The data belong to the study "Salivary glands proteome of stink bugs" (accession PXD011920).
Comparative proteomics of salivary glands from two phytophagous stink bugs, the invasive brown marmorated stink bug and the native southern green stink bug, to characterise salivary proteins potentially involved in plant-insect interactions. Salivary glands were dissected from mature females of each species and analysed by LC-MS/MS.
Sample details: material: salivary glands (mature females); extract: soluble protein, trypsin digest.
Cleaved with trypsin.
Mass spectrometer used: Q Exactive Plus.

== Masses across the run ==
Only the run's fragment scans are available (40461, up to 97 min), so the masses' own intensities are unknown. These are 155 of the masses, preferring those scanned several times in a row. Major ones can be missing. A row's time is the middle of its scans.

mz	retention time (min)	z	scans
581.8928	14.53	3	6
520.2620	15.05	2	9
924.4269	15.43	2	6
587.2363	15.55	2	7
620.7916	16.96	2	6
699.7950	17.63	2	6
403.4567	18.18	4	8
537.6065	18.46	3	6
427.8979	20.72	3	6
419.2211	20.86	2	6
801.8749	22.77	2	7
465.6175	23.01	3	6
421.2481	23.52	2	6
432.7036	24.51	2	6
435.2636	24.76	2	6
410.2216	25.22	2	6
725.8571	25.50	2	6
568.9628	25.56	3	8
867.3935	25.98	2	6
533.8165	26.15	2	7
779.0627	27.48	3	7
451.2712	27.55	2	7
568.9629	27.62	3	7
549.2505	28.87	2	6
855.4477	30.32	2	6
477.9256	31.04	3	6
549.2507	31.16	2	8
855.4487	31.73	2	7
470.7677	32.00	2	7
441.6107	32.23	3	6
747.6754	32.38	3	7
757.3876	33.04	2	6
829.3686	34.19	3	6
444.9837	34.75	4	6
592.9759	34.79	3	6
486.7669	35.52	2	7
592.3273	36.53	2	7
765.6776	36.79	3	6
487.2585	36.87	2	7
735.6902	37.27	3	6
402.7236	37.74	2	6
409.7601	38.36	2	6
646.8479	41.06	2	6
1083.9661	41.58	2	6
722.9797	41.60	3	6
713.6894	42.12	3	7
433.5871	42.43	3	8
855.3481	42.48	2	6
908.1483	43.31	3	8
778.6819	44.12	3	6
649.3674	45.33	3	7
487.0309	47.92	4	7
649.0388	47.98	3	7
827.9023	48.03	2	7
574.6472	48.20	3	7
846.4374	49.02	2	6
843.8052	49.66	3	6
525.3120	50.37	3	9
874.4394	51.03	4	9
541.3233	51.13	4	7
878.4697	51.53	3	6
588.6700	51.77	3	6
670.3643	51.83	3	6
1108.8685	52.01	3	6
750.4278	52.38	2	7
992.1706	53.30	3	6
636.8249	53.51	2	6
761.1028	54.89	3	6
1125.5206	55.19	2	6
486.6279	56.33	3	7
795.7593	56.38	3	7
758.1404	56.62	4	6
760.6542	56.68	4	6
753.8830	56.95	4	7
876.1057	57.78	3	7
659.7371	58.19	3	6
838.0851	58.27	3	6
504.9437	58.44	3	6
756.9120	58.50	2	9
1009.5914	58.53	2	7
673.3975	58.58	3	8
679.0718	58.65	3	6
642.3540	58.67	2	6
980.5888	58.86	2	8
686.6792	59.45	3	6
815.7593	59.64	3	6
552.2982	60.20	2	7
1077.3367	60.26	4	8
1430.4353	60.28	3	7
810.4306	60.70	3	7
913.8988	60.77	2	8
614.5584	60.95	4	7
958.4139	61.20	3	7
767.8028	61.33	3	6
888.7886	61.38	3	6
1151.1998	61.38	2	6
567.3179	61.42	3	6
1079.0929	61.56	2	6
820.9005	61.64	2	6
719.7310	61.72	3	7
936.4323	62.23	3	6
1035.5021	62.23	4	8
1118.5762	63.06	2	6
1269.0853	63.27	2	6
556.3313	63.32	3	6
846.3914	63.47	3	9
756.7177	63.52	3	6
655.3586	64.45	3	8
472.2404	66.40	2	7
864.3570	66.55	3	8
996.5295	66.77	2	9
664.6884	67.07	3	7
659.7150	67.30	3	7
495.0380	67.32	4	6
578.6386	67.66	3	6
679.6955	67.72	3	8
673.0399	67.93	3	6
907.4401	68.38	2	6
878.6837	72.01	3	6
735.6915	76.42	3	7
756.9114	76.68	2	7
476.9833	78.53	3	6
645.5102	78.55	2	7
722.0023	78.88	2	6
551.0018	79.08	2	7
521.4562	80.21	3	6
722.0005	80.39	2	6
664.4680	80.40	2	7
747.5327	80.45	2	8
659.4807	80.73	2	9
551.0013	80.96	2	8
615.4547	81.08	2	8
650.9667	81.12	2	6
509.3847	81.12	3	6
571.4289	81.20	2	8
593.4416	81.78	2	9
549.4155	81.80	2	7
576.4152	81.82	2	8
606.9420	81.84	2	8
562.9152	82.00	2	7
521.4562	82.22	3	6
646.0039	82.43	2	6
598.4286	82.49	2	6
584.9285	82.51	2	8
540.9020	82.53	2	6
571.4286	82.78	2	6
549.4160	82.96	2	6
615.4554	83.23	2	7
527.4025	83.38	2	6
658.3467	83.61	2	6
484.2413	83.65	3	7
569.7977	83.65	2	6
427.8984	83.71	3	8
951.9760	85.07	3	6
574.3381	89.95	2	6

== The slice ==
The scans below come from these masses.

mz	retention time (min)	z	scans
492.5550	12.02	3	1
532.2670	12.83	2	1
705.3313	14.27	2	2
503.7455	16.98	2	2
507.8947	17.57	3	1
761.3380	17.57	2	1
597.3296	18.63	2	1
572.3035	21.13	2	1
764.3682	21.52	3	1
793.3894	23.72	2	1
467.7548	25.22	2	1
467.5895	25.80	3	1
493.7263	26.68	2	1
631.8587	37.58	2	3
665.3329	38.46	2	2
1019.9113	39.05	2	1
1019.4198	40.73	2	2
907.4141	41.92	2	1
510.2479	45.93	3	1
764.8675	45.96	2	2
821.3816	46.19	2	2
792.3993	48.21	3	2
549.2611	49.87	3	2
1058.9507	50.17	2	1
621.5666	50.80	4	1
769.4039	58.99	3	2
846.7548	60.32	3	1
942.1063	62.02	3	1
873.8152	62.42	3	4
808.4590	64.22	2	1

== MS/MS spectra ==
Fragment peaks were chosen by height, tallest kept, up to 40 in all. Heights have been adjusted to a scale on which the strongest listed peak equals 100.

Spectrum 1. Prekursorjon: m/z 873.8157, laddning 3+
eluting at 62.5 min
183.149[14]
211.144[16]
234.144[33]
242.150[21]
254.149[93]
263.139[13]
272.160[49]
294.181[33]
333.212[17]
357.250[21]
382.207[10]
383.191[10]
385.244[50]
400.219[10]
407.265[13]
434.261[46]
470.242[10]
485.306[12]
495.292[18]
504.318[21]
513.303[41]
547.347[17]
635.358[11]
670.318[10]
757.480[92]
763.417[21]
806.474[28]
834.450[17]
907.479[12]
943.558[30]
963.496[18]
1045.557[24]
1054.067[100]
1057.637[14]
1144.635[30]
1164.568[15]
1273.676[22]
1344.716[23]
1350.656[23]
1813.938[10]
Interpretation: ASLLQPPVPIMQAESNWPLLTVSK
Confidence in the match: 99%
Annotated peaks: int PI-CO = 183.15 | int PI = 211.14 | y2+ = 234.14 | int LQ = 242.15 | b3-H2O+ = 254.15 | b3+ = 272.16 | int PPV = 294.18 | y3+ = 333.21 | a4+ = 357.25 | b4+ = 385.24 | int PVPI = 407.27 | y4+ = 434.26 | int PIMQ = 470.24 | a5+ = 485.31 | b5-H2O+ = 495.29 | int PPVPI = 504.32 | b5+ = 513.30 | y5+ = 547.35 | int PPVPIM = 635.36 | int PIMQAE = 670.32 | y7+ = 757.48 | b8+ = 806.47 | y16++ = 907.48 | y8+ = 943.56 | y19-NH3++ = 1045.56 | y19++ = 1054.07 | y10+ = 1144.64 | y11+ = 1273.68 | y12+ = 1344.72 | y16+ = 1813.94

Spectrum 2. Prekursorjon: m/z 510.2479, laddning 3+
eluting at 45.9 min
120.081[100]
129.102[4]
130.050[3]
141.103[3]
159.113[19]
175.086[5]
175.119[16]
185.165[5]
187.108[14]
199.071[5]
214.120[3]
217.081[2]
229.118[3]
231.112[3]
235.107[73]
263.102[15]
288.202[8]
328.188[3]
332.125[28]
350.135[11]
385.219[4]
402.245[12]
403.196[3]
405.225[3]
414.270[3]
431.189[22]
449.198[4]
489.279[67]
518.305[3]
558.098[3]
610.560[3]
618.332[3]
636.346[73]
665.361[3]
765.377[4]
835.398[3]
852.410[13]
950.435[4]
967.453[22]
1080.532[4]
Interpretation: DFSVIDSEFSNIR
Confidence in the match: 99%
Annotated peaks: immonium F = 120.08 | int SV-CO = 159.11 | y1+ = 175.12 | int SV = 187.11 | int SE-H2O = 199.07 | int SE = 217.08 | int ID = 229.12 | a2+ = 235.11 | b2+ = 263.10 | y2+ = 288.20 | int VID = 328.19 | b3-H2O+ = 332.13 | b3+ = 350.14 | y3-NH3+ = 385.22 | y3+ = 402.25 | b4-H2O+ = 431.19 | b4+ = 449.20 | y4+ = 489.28 | y5-H2O+ = 618.33 | y5+ = 636.35 | y7-NH3+ = 835.40 | y8+ = 967.45 | y9+ = 1080.53

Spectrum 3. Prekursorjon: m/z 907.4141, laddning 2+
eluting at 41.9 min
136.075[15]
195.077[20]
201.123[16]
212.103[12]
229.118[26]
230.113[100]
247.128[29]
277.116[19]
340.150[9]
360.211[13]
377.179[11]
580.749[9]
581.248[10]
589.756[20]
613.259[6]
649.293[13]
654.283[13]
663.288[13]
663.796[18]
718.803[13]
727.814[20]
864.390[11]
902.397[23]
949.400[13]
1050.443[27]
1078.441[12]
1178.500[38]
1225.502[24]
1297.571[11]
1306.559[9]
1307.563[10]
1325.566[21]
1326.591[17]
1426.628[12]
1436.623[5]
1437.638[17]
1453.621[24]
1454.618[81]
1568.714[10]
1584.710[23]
Interpretation: not identified

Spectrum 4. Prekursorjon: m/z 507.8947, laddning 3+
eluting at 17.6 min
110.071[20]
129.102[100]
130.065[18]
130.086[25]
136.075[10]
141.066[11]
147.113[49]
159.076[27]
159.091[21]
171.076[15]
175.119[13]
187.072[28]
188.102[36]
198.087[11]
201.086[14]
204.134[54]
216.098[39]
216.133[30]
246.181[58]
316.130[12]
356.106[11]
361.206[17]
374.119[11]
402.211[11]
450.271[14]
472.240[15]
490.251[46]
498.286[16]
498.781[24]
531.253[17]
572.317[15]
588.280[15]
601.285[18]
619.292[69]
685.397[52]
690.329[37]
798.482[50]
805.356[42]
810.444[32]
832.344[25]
Interpretation: SKWEGEDAEEDVK
Confidence in the match: 99%
Annotated peaks: y1-H2O+ = 129.10 | y1-NH3+ = 130.09 | y1+ = 147.11 | int EG-CO = 159.08 | immonium W = 159.09 | int EG = 187.07 | int AE = 201.09 | b2+ = 216.13 | y2+ = 246.18 | int WE = 316.13 | int EED-H2O = 356.11 | y3+ = 361.21 | int EED = 374.12 | b3+ = 402.21 | y4-H2O+ = 472.24 | y4+ = 490.25 | b4+ = 531.25 | b5+ = 588.28 | y5-H2O+ = 601.29 | y5+ = 619.29 | y6+ = 690.33 | y7+ = 805.36 | b7+ = 832.34

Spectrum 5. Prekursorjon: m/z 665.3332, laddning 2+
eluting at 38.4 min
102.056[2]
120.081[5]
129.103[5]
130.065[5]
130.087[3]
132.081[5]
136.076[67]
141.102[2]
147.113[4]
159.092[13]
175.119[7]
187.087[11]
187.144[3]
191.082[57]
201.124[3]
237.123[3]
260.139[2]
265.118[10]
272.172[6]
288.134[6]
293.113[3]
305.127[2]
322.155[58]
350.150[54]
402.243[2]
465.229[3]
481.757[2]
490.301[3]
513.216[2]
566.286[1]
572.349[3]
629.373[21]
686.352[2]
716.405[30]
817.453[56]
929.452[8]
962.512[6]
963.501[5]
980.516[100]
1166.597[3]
Interpretation: YWYTSGGLNVR[+14.0157]
Confidence in the match: 30%
Annotated peaks: immonium Y = 136.08 | immonium W = 159.09 | int YT-CO = 237.12 | int YT = 265.12 | a2+ = 322.16 | b2+ = 350.15 | y3+ = 402.24 | y9-H2O++ = 481.76 | b3+ = 513.22 | y5+ = 572.35 | y6+ = 629.37 | y7+ = 716.41 | y8+ = 817.45 | y9-H2O+ = 962.51 | y9+ = 980.52 | y10+ = 1166.60

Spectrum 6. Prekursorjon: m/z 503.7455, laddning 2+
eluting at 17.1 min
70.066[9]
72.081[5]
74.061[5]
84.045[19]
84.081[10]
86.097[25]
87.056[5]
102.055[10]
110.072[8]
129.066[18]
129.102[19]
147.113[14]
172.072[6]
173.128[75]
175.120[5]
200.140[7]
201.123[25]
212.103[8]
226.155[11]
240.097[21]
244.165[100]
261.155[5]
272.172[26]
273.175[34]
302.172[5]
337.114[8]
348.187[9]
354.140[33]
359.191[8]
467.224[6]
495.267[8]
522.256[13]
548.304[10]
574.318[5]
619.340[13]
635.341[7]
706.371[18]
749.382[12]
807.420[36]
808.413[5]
Interpretation: EQNLYDPK
Confidence in the match: 99%
Annotated peaks: immonium P = 70.07 | immonium E-H2O = 84.05 | immonium K-NH3 = 84.08 | immonium L/I = 86.10 | immonium N = 87.06 | a1+ = 102.06 | y1-H2O+ = 129.10 | y1+ = 147.11 | y2-H2O+ = 226.16 | b2-H2O+ = 240.10 | y2+ = 244.17 | b3-H2O+ = 354.14 | y3+ = 359.19 | b4-H2O+ = 467.22 | y4+ = 522.26 | y5+ = 635.34 | y6+ = 749.38

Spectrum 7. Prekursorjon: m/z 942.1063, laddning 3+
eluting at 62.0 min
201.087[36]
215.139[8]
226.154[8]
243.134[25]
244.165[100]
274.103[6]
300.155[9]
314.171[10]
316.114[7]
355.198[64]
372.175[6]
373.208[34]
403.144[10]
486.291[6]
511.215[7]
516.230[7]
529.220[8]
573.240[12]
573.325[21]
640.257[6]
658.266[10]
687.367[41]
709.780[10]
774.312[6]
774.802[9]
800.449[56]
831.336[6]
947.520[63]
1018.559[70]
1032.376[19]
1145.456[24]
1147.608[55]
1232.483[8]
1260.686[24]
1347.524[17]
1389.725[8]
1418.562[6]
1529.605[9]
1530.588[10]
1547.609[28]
Interpretation: unassigned

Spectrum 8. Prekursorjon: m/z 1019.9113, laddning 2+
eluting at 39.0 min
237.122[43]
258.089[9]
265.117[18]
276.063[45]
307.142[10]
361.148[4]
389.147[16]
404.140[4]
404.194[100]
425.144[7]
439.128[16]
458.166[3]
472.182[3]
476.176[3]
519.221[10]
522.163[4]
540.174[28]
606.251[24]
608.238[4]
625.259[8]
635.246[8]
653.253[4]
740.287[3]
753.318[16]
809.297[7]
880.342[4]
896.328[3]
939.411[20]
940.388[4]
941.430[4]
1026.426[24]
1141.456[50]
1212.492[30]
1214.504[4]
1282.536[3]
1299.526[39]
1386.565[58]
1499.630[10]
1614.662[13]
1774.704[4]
Interpretation: TYC[+57.0215]DLSSSN[+0.9840]GWFTDPC[+57.0215]K
Confidence in the match: 85%
Annotated peaks: a2+ = 237.12 | int PC[+57.0215] = 258.09 | b2+ = 265.12 | int C[+57.0215]D = 276.06 | y2+ = 307.14 | int C[+57.0215]DL = 389.15 | y3+ = 404.19 | b3+ = 425.14 | int YC[+57.0215]D = 439.13 | int C[+57.0215]DLS = 476.18 | y4+ = 519.22 | b4-H2O+ = 522.16 | b4+ = 540.17 | a5+ = 625.26 | b5-H2O+ = 635.25 | b5+ = 653.25 | b6+ = 740.29 | y10+ = 1212.49 | y11+ = 1299.53 | y12+ = 1386.57 | y13+ = 1499.63 | y14+ = 1614.66 | y15+ = 1774.70

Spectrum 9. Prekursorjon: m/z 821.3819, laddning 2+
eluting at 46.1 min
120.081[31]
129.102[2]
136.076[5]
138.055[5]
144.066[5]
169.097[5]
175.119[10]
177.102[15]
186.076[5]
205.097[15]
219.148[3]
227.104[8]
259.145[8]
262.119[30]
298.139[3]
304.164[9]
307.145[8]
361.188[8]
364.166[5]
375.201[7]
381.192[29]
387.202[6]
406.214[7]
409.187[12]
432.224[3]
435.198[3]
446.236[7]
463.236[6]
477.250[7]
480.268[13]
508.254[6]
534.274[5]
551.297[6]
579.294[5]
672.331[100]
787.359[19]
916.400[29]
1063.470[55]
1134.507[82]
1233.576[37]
Interpretation: GFGFVAFEDPEAAER
Confidence in the match: 99%
Annotated peaks: immonium F = 120.08 | y1+ = 175.12 | a2+ = 177.10 | b2+ = 205.10 | int PE = 227.10 | b3+ = 262.12 | int PEA = 298.14 | y2+ = 304.16 | y3+ = 375.20 | a4+ = 381.19 | b4+ = 409.19 | y4+ = 446.24 | b5+ = 508.25 | a6+ = 551.30 | b6+ = 579.29 | y6+ = 672.33 | y7+ = 787.36 | y8+ = 916.40 | y9+ = 1063.47 | y10+ = 1134.51 | y11+ = 1233.58

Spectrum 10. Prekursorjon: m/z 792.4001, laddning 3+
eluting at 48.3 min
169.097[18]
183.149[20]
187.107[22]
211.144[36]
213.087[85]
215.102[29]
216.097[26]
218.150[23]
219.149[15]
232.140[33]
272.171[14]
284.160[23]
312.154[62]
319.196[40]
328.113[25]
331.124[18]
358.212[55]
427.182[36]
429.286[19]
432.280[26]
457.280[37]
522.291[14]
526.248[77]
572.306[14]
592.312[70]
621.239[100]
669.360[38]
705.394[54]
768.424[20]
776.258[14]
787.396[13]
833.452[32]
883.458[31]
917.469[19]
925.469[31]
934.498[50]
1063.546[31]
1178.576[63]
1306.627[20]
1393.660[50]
Interpretation: not identified

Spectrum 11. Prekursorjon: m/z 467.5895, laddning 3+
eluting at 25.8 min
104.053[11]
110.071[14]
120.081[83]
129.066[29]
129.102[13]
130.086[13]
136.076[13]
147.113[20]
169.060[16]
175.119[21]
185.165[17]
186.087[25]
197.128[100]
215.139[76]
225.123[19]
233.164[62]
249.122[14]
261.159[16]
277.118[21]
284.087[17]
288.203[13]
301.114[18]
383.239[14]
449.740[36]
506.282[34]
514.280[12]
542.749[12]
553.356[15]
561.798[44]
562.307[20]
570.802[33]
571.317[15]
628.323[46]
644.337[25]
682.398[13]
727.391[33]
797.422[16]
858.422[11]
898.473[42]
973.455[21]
Interpretation: LFEITDEHKLR
Confidence in the match: 99%
Annotated peaks: immonium H = 110.07 | immonium F = 120.08 | y1+ = 175.12 | int IT-H2O = 197.13 | int IT = 215.14 | a2+ = 233.16 | int FE-CO = 249.12 | b2+ = 261.16 | int FE = 277.12 | y2+ = 288.20 | y7++ = 449.74 | y8++ = 506.28 | y4+ = 553.36 | y9-H2O++ = 561.80 | y9++ = 570.80 | y10++ = 644.34 | y5+ = 682.40 | y6+ = 797.42 | y7+ = 898.47
Looks chimeric with: EIGQDMVNMHVK/3 at m/z 467.56, with y1+ = 147.11 | y3+ = 383.24 | y4+ = 514.28 | y5+ = 628.32 | y6+ = 727.39 | y8+ = 973.46

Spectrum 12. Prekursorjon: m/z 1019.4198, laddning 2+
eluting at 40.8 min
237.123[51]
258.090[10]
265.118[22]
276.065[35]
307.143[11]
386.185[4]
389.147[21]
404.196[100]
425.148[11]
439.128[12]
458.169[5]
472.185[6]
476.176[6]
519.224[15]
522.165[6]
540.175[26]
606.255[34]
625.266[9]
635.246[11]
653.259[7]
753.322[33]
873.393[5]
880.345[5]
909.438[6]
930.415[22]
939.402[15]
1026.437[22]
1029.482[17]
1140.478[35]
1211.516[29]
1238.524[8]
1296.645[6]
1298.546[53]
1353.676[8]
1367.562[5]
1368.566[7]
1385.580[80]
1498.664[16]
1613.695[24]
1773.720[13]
Relative to scan 8, the neutral mass is about 0.98 Da lighter. Shared peaks include scan 8's b2+, b3+, b4+, b5+, y2+, y3+ and y4+. Moved by the same mass: scan 8's y10+ to 1211.52, y11+ to 1298.55, y12+ to 1385.58, y13+ to 1498.66, y14+ to 1613.70.
Interpretation: TYC[+57.0215]DLSSSNGWFTDPC[+57.0215]K
Confidence in the match: 99%
Annotated peaks: a2+ = 237.12 | int PC[+57.0215] = 258.09 | b2+ = 265.12 | int C[+57.0215]D = 276.07 | y2+ = 307.14 | y3-H2O+ = 386.19 | int C[+57.0215]DL = 389.15 | y3+ = 404.20 | b3+ = 425.15 | int YC[+57.0215]D = 439.13 | y4+ = 519.22 | b4-H2O+ = 522.17 | b4+ = 540.18 | y10++ = 606.26 | a5+ = 625.27 | b5-H2O+ = 635.25 | b5+ = 653.26 | y10+ = 1211.52 | y11+ = 1298.55 | y12-H2O+ = 1367.56 | y12-H2O+ iso1 = 1368.57 | y12+ = 1385.58 | y13+ = 1498.66 | y14+ = 1613.70 | y15+ = 1773.72

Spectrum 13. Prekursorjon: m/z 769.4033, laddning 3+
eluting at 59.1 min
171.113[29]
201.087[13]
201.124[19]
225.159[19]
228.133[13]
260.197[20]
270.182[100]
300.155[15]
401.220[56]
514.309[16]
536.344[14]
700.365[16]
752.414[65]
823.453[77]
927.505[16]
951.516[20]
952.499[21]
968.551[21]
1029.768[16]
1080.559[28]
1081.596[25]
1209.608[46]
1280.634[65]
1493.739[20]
Interpretation: unidentified

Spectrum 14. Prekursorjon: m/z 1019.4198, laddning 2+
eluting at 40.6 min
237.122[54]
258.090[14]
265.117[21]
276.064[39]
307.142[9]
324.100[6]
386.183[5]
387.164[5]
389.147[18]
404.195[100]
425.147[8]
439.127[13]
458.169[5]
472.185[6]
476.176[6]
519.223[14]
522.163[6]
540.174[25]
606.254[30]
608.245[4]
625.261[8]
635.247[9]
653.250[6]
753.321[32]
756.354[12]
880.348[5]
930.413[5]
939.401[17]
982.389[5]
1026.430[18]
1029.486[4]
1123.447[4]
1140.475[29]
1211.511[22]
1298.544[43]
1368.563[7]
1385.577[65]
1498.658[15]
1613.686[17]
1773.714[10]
The same precursor as scan 12 and at about the same time. The peaks in common include that scan's y4+, y10+, y10++, y11+, y12+, y13+, y14+ and y15+.
Interpretation: TYC[+57.0215]DLSSSNGWFTDPC[+57.0215]K
Confidence in the match: 99%
Annotated peaks: a2+ = 237.12 | int PC[+57.0215] = 258.09 | b2+ = 265.12 | int C[+57.0215]D = 276.06 | y2+ = 307.14 | int YC[+57.0215] = 324.10 | y3-H2O+ = 386.18 | int C[+57.0215]DL = 389.15 | y3+ = 404.20 | b3+ = 425.15 | int YC[+57.0215]D = 439.13 | int C[+57.0215]DLS = 476.18 | y4+ = 519.22 | b4-H2O+ = 522.16 | b4+ = 540.17 | y10++ = 606.25 | b5-H2O+ = 635.25 | y10+ = 1211.51 | y11+ = 1298.54 | y12+ = 1385.58 | y13+ = 1498.66 | y14+ = 1613.69 | y15+ = 1773.71

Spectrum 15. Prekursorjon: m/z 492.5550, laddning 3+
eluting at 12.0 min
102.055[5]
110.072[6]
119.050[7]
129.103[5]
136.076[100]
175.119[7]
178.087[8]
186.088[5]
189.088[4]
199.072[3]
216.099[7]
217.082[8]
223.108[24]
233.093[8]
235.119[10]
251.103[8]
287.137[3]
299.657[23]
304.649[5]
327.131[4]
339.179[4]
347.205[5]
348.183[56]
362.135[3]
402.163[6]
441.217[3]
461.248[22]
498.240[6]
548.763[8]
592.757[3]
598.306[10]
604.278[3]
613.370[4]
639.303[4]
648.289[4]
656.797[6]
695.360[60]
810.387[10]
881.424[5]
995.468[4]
Interpretation: YSETNADPHNATR
Confidence in the match: 99%
Annotated peaks: immonium E = 102.06 | immonium H = 110.07 | immonium Y = 136.08 | y1+ = 175.12 | int NA = 186.09 | int SE-CO = 189.09 | int SE-H2O = 199.07 | int TN = 216.10 | int SE = 217.08 | a2+ = 223.11 | b2-H2O+ = 233.09 | int PH = 235.12 | b2+ = 251.10 | int TNA = 287.14 | y5++ = 299.66 | y6-H2O++ = 339.18 | y3+ = 347.21 | y6++ = 348.18 | b3-H2O+ = 362.14 | int TNAD = 402.16 | y8++ = 441.22 | y4+ = 461.25 | y9++ = 498.24 | y10++ = 548.76 | y5+ = 598.31 | y11-H2O++ = 604.28 | y12-NH3++ = 648.29 | y12++ = 656.80 | y6+ = 695.36 | y7+ = 810.39 | y8+ = 881.42 | y9+ = 995.47

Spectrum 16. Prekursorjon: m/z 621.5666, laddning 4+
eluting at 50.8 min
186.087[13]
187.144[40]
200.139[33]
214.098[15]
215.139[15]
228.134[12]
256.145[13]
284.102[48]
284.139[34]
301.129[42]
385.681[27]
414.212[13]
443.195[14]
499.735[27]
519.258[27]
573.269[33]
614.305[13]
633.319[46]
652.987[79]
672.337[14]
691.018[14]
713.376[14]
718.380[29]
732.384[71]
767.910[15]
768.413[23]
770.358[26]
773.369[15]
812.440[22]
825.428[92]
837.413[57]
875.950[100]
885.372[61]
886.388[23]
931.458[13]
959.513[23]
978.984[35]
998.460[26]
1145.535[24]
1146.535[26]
Interpretation: WNLLPWKDSVVFIDNHDTQR
Confidence in the match: 99%
Annotated peaks: int NL-CO = 200.14 | int NL = 228.13 | int PW-CO = 256.15 | b2-NH3+ = 284.10 | int PW = 284.14 | b2+ = 301.13 | y6++ = 385.68 | b3+ = 414.21 | y7++ = 443.20 | y8++ = 499.74 | y4+ = 519.26 | y9++ = 573.27 | y16+++ = 652.99 | y11++ = 672.34 | y6+ = 770.36 | y13++ = 773.37 | y14++ = 837.41 | y7+ = 885.37 | y16++ = 978.98 | y8+ = 998.46 | y9+ = 1145.54 | y9+ iso1 = 1146.54

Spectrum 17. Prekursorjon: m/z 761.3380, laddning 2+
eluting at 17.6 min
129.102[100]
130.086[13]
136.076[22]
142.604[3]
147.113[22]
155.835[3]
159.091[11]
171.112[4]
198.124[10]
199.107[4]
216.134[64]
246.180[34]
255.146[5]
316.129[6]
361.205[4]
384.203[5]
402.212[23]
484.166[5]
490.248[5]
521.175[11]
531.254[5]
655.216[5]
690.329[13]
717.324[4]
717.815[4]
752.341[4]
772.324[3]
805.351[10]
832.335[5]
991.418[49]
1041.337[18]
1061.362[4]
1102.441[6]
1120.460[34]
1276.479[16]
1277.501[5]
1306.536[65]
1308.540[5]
The same neutral mass as scan 4, in a different charge state and at about the same time. Shared peaks include scan 4's b4+, b7+, y1+, y2+, y3+, y4+, y6+ and y7+.
Interpretation: SKWEGEDAEEDVK
Confidence in the match: 99%
Annotated peaks: y1-H2O+ = 129.10 | y1-NH3+ = 130.09 | y1+ = 147.11 | immonium W = 159.09 | b2-H2O+ = 198.12 | b2-NH3+ = 199.11 | b2+ = 216.13 | y2+ = 246.18 | int WE = 316.13 | y3+ = 361.21 | b3-H2O+ = 384.20 | b3+ = 402.21 | y4+ = 490.25 | b4+ = 531.25 | y6+ = 690.33 | b6+ = 717.32 | y12++ = 717.82 | precursor-H2O++ = 752.34 | y7+ = 805.35 | b7+ = 832.34 | y9+ = 991.42 | y10-H2O+ = 1102.44 | y10+ = 1120.46 | b11+ = 1276.48 | y11+ = 1306.54

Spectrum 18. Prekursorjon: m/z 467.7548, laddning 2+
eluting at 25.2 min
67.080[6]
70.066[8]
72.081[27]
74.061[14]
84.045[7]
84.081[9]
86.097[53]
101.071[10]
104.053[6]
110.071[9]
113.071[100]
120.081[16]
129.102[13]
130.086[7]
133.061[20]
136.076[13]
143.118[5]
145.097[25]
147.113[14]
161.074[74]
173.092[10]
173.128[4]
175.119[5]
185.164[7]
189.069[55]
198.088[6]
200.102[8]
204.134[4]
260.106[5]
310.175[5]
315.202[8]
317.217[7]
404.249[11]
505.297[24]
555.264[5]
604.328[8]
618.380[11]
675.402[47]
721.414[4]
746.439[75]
Interpretation: GMAGLTSGLK
Confidence in the match: 99%
Annotated peaks: immonium T = 74.06 | immonium K-NH3 = 84.08 | immonium L/I = 86.10 | immonium M = 104.05 | y1-H2O+ = 129.10 | y1-NH3+ = 130.09 | y1+ = 147.11 | a2+ = 161.07 | b2+ = 189.07 | b3+ = 260.11 | y3+ = 317.22 | y4+ = 404.25 | y5+ = 505.30 | y6+ = 618.38 | y7+ = 675.40 | y8+ = 746.44

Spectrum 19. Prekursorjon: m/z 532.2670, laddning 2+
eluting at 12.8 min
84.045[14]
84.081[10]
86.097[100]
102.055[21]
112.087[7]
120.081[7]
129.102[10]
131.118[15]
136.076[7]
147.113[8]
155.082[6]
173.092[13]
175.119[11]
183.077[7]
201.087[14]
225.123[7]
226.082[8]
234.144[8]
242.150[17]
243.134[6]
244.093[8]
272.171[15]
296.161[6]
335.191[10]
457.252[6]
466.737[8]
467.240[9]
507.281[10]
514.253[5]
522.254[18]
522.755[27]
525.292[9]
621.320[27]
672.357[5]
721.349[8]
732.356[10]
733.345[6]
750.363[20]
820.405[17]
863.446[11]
Interpretation: EALENTATSK
Confidence in the match: 99%
Annotated peaks: immonium E-H2O = 84.05 | immonium K-NH3 = 84.08 | immonium L/I = 86.10 | a1+ = 102.06 | y1-H2O+ = 129.10 | y1+ = 147.11 | a2+ = 173.09 | b2-H2O+ = 183.08 | b2+ = 201.09 | int LE-H2O = 225.12 | int EN-H2O = 226.08 | y2+ = 234.14 | int LE = 243.13 | int EN = 244.09 | b3-H2O+ = 296.16 | y3+ = 335.19 | y5+ = 507.28 | y6+ = 621.32 | y7-H2O+ = 732.36 | y7+ = 750.36 | y8+ = 863.45

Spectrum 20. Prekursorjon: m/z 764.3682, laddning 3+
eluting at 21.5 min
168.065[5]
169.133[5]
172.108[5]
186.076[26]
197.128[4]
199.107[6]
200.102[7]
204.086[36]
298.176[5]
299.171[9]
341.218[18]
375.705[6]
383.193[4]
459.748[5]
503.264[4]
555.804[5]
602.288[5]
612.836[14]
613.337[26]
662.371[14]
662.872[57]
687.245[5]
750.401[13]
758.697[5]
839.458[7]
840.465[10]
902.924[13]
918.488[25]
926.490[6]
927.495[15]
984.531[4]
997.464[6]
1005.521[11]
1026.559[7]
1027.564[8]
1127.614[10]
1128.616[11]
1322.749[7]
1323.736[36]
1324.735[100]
Interpretation: QAVTSPEDTEDLSPAPHAQAAR
Confidence in the match: 90%
Annotated peaks: a2+ = 172.11 | b2+ = 200.10 | b3+ = 299.17 | y7++ = 375.71 | b4-NH3+ = 383.19 | y9++ = 459.75 | y10++ = 503.26 | y7+ = 750.40 | precursor-NH3+++ = 758.70 | y17++ = 902.92 | y9+ = 918.49 | y10+ = 1005.52

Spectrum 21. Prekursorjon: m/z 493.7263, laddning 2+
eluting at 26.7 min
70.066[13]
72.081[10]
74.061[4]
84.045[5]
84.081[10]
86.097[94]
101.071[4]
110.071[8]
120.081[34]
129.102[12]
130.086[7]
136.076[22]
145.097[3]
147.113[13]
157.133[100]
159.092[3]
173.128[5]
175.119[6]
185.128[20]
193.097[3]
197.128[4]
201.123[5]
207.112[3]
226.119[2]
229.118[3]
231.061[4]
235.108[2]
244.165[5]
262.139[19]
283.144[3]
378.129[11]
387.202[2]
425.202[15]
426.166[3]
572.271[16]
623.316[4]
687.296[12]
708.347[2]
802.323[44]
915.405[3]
Interpretation: ALDDFYDK
Confidence in the match: 99%
Annotated peaks: immonium K-NH3 = 84.08 | immonium L/I = 86.10 | immonium F = 120.08 | y1-H2O+ = 129.10 | y1-NH3+ = 130.09 | immonium Y = 136.08 | y1+ = 147.11 | a2+ = 157.13 | b2+ = 185.13 | int LD-CO = 201.12 | int LD = 229.12 | int DD = 231.06 | y2+ = 262.14 | int DDF = 378.13 | y3+ = 425.20 | int DFY = 426.17 | y4+ = 572.27 | y5+ = 687.30 | y6+ = 802.32 | y7+ = 915.41

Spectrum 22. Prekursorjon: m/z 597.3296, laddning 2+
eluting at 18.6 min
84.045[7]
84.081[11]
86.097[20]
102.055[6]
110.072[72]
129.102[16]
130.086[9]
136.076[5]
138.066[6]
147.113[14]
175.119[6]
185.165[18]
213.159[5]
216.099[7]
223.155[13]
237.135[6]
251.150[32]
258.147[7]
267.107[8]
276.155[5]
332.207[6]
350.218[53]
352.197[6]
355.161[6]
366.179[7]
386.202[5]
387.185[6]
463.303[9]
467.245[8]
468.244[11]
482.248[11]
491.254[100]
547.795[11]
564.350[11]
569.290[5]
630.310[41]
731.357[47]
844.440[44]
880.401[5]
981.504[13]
Interpretation: VLHLTPEQEK
Confidence in the match: 99%
Annotated peaks: immonium E-H2O = 84.05 | immonium K-NH3 = 84.08 | immonium L/I = 86.10 | immonium E = 102.06 | immonium H = 110.07 | y1-H2O+ = 129.10 | y1-NH3+ = 130.09 | y1+ = 147.11 | a2+ = 185.17 | b2+ = 213.16 | int LH-CO = 223.16 | int LH = 251.15 | y2-H2O+ = 258.15 | y2+ = 276.16 | b3-H2O+ = 332.21 | b3+ = 350.22 | int HLT = 352.20 | int PEQ = 355.16 | y6++ = 366.18 | y3-H2O+ = 386.20 | y3-NH3+ = 387.19 | b4+ = 463.30 | y8-H2O++ = 482.25 | y8++ = 491.25 | y9++ = 547.80 | b5+ = 564.35 | y5+ = 630.31 | y6+ = 731.36 | y7+ = 844.44 | y8+ = 981.50

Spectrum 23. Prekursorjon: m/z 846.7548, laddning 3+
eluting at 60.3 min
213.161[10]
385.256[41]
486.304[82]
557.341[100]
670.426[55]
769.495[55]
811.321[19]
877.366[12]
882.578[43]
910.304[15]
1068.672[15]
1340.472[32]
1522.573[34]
Interpretation: no reliable match

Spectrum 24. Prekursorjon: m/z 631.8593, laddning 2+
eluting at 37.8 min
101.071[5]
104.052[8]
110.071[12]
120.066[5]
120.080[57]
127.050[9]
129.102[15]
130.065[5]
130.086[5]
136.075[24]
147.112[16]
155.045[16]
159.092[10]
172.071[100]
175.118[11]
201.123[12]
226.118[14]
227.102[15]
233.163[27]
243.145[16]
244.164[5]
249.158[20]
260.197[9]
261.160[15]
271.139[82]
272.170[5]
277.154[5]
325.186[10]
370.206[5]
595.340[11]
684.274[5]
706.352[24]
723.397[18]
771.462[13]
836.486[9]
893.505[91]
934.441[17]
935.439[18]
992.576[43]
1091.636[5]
Interpretation: GNVVGIQTSFLK
Confidence in the match: 99%
Annotated peaks: immonium Q = 101.07 | immonium F = 120.08 | y1-H2O+ = 129.10 | y1-NH3+ = 130.09 | y1+ = 147.11 | b2-NH3+ = 155.05 | b2+ = 172.07 | int FL-CO = 233.16 | a3+ = 243.15 | y2+ = 260.20 | int FL = 261.16 | b3+ = 271.14 | b4+ = 370.21 | y5+ = 595.34 | y6+ = 723.40 | y7+ = 836.49 | y8+ = 893.51 | y9+ = 992.58 | y10+ = 1091.64

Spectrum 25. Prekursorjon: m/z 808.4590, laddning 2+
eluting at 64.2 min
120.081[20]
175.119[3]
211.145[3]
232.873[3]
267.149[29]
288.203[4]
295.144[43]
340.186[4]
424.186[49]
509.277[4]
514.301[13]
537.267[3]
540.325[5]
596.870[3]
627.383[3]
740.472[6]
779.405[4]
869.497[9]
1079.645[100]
Interpretation: FFEIPIEILPEIR
Confidence in the match: 99%
Annotated peaks: immonium F = 120.08 | y1+ = 175.12 | int IP = 211.15 | a2+ = 267.15 | y2+ = 288.20 | b2+ = 295.14 | int EIP = 340.19 | b3+ = 424.19 | a4+ = 509.28 | y4+ = 514.30 | b4+ = 537.27 | y9++ = 540.33 | y10++ = 596.87 | y5+ = 627.38 | y6+ = 740.47 | y7+ = 869.50 | y9+ = 1079.65

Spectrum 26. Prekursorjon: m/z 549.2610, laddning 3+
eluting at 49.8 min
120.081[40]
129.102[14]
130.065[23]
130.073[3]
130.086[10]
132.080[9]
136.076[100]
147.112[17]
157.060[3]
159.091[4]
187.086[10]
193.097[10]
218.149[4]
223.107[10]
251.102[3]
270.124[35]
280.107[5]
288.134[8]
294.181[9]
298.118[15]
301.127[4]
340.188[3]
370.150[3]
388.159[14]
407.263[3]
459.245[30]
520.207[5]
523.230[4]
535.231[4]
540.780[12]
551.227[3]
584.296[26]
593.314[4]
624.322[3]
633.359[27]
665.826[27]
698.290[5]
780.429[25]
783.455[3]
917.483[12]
Interpretation: EWYSYHFPELFK
Confidence in the match: 99%
Annotated peaks: immonium F = 120.08 | y1-H2O+ = 129.10 | y1-NH3+ = 130.09 | immonium Y = 136.08 | y1+ = 147.11 | immonium W = 159.09 | int YS-CO = 223.11 | int YS = 251.10 | a2+ = 288.13 | y2+ = 294.18 | b2-H2O+ = 298.12 | int YH = 301.13 | int PEL = 340.19 | int SYH-H2O = 370.15 | int SYH = 388.16 | y3+ = 407.26 | y7++ = 459.25 | int SYHF = 535.23 | y8++ = 540.78 | int YSYH = 551.23 | y9++ = 584.30 | y5+ = 633.36 | y10++ = 665.83 | y6+ = 780.43 | y7+ = 917.48

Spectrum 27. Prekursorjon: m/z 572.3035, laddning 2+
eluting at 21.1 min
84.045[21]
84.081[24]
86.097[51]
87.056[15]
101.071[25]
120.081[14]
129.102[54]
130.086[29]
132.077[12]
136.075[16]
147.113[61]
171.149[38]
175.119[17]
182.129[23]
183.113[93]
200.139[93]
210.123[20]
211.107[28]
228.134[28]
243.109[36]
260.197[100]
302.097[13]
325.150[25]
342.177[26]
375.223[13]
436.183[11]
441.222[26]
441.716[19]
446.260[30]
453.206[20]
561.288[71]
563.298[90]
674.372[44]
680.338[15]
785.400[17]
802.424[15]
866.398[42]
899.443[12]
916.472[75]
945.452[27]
Interpretation: QVNQIDADLK
Confidence in the match: 99%
Annotated peaks: immonium Q-NH3 = 84.05 | immonium K-NH3 = 84.08 | immonium L/I = 86.10 | immonium N = 87.06 | a1+ = 101.07 | y1-H2O+ = 129.10 | y1-NH3+ = 130.09 | y1+ = 147.11 | a2+ = 200.14 | b2-H2O+ = 210.12 | b2-NH3+ = 211.11 | b2+ = 228.13 | int NQ = 243.11 | y2+ = 260.20 | int DAD = 302.10 | b3-NH3+ = 325.15 | b3+ = 342.18 | y3+ = 375.22 | y4+ = 446.26 | b4-NH3+ = 453.21 | y5+ = 561.29 | precursor-H2O++ = 563.30 | y6+ = 674.37 | b6-H2O+ = 680.34 | y7-NH3+ = 785.40 | y7+ = 802.42 | b8-H2O+ = 866.40 | y8-NH3+ = 899.44 | y8+ = 916.47

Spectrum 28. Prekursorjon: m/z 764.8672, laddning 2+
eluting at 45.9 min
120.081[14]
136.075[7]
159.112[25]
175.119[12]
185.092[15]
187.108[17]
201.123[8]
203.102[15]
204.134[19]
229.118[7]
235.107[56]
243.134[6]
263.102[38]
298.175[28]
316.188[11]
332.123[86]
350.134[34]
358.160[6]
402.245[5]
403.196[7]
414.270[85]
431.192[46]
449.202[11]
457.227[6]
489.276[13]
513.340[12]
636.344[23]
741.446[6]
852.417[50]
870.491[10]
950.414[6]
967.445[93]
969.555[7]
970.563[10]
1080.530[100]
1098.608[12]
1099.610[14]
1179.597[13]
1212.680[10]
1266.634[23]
Same neutral mass as scan 2, in a different charge state and at about the same time. The peaks in common include scan 2's b3+, b4+, y1+, y3+, y4+, y5+, y8+ and y9+.
Interpretation: DFSVIDSEFSNIR
Confidence in the match: 99%
Annotated peaks: immonium F = 120.08 | int SV-CO = 159.11 | y1+ = 175.12 | int SV = 187.11 | int ID-CO = 201.12 | int ID = 229.12 | a2+ = 235.11 | b2+ = 263.10 | b3-H2O+ = 332.12 | b3+ = 350.13 | y3+ = 402.25 | b4-H2O+ = 431.19 | b4+ = 449.20 | y4+ = 489.28 | y5+ = 636.34 | y7+ = 852.42 | y8-NH3+ = 950.41 | y8+ = 967.45 | y9+ = 1080.53 | y10+ = 1179.60 | y11+ = 1266.63

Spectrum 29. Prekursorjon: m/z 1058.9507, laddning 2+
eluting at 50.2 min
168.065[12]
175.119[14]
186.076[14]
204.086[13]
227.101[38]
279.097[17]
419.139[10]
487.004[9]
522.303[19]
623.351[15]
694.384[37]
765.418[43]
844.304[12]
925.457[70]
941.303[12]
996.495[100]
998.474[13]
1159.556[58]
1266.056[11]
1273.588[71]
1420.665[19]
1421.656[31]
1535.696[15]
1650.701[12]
Interpretation: YDTSDDFNYAC[+57.0215]AATSLFR
Confidence in the match: 99%
Annotated peaks: y1+ = 175.12 | b2+ = 279.10 | int DTSD = 419.14 | y4+ = 522.30 | y5+ = 623.35 | y6+ = 694.38 | y7+ = 765.42 | b7+ = 844.30 | y8+ = 925.46 | y9+ = 996.50 | y10+ = 1159.56 | y11+ = 1273.59 | y12+ = 1420.67 | y12+ iso1 = 1421.66 | y13+ = 1535.70

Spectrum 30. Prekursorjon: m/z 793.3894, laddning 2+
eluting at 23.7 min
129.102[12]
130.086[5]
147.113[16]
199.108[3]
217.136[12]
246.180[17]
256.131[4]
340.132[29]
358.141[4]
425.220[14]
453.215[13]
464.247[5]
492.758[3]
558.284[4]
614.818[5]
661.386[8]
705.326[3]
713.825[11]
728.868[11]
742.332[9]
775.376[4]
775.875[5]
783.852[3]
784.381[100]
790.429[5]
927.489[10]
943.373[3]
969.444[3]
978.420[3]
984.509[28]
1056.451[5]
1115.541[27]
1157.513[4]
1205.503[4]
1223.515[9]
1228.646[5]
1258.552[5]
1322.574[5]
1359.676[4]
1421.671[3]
Interpretation: EPMIMGHEASGTVVK
Confidence in the match: 99%
Annotated peaks: y1-H2O+ = 129.10 | y1-NH3+ = 130.09 | y1+ = 147.11 | a2+ = 199.11 | y2+ = 246.18 | b3-H2O+ = 340.13 | b3+ = 358.14 | b4-H2O+ = 453.22 | y9++ = 464.25 | y10++ = 492.76 | y11++ = 558.28 | y12++ = 614.82 | y7+ = 661.39 | y14++ = 728.87 | precursor-H2O++ = 784.38 | y8+ = 790.43 | y9+ = 927.49 | b9-H2O+ = 978.42 | y10+ = 984.51 | y11+ = 1115.54 | b12-H2O+ = 1223.52 | y12+ = 1228.65 | b13-H2O+ = 1322.57 | y13+ = 1359.68

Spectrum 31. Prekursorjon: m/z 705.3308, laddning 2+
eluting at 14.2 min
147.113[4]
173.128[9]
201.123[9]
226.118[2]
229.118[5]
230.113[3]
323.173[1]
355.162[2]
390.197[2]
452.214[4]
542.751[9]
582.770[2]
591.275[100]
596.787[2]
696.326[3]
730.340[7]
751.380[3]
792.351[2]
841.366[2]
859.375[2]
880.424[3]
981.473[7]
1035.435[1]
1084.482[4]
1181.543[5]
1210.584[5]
Interpretation: VEPPQEPAGDNEK
Confidence in the match: 99%
Annotated peaks: y1+ = 147.11 | a2+ = 201.12 | int PQ = 226.12 | b2+ = 229.12 | int PPQ = 323.17 | int PQE = 355.16 | y3+ = 390.20 | int EPPQ = 452.21 | y10++ = 542.75 | y11++ = 591.28 | precursor-H2O++ = 696.33 | y7+ = 730.34 | y8-H2O+ = 841.37 | y8+ = 859.38 | y10+ = 1084.48 | y11+ = 1181.54

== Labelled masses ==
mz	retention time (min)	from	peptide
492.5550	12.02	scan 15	YSETNADPHNATR
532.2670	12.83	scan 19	EALENTATSK
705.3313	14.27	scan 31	VEPPQEPAGDNEK
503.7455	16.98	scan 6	EQNLYDPK
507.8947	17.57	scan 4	SKWEGEDAEEDVK
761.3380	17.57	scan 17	SKWEGEDAEEDVK
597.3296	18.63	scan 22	VLHLTPEQEK
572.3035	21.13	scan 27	QVNQIDADLK
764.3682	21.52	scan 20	QAVTSPEDTEDLSPAPHAQAAR
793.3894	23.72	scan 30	EPMIMGHEASGTVVK
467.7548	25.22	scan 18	GMAGLTSGLK
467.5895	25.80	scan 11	LFEITDEHKLR
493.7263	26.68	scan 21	ALDDFYDK
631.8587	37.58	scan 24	GNVVGIQTSFLK
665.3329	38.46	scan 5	YWYTSGGLNVR[+14.0157] (only a guess)
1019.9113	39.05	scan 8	TYC[+57.0215]DLSSSN[+0.9840]GWFTDPC[+57.0215]K
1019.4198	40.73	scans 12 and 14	TYC[+57.0215]DLSSSNGWFTDPC[+57.0215]K
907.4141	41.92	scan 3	unknown
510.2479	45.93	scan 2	DFSVIDSEFSNIR
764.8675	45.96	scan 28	DFSVIDSEFSNIR
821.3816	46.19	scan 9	GFGFVAFEDPEAAER
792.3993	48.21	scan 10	unknown
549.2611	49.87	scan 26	EWYSYHFPELFK
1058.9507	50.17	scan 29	YDTSDDFNYAC[+57.0215]AATSLFR
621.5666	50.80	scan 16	WNLLPWKDSVVFIDNHDTQR
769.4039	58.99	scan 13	unknown
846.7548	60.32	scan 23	unknown
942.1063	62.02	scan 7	unknown
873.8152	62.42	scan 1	ASLLQPPVPIMQAESNWPLLTVSK
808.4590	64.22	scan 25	FFEIPIEILPEIR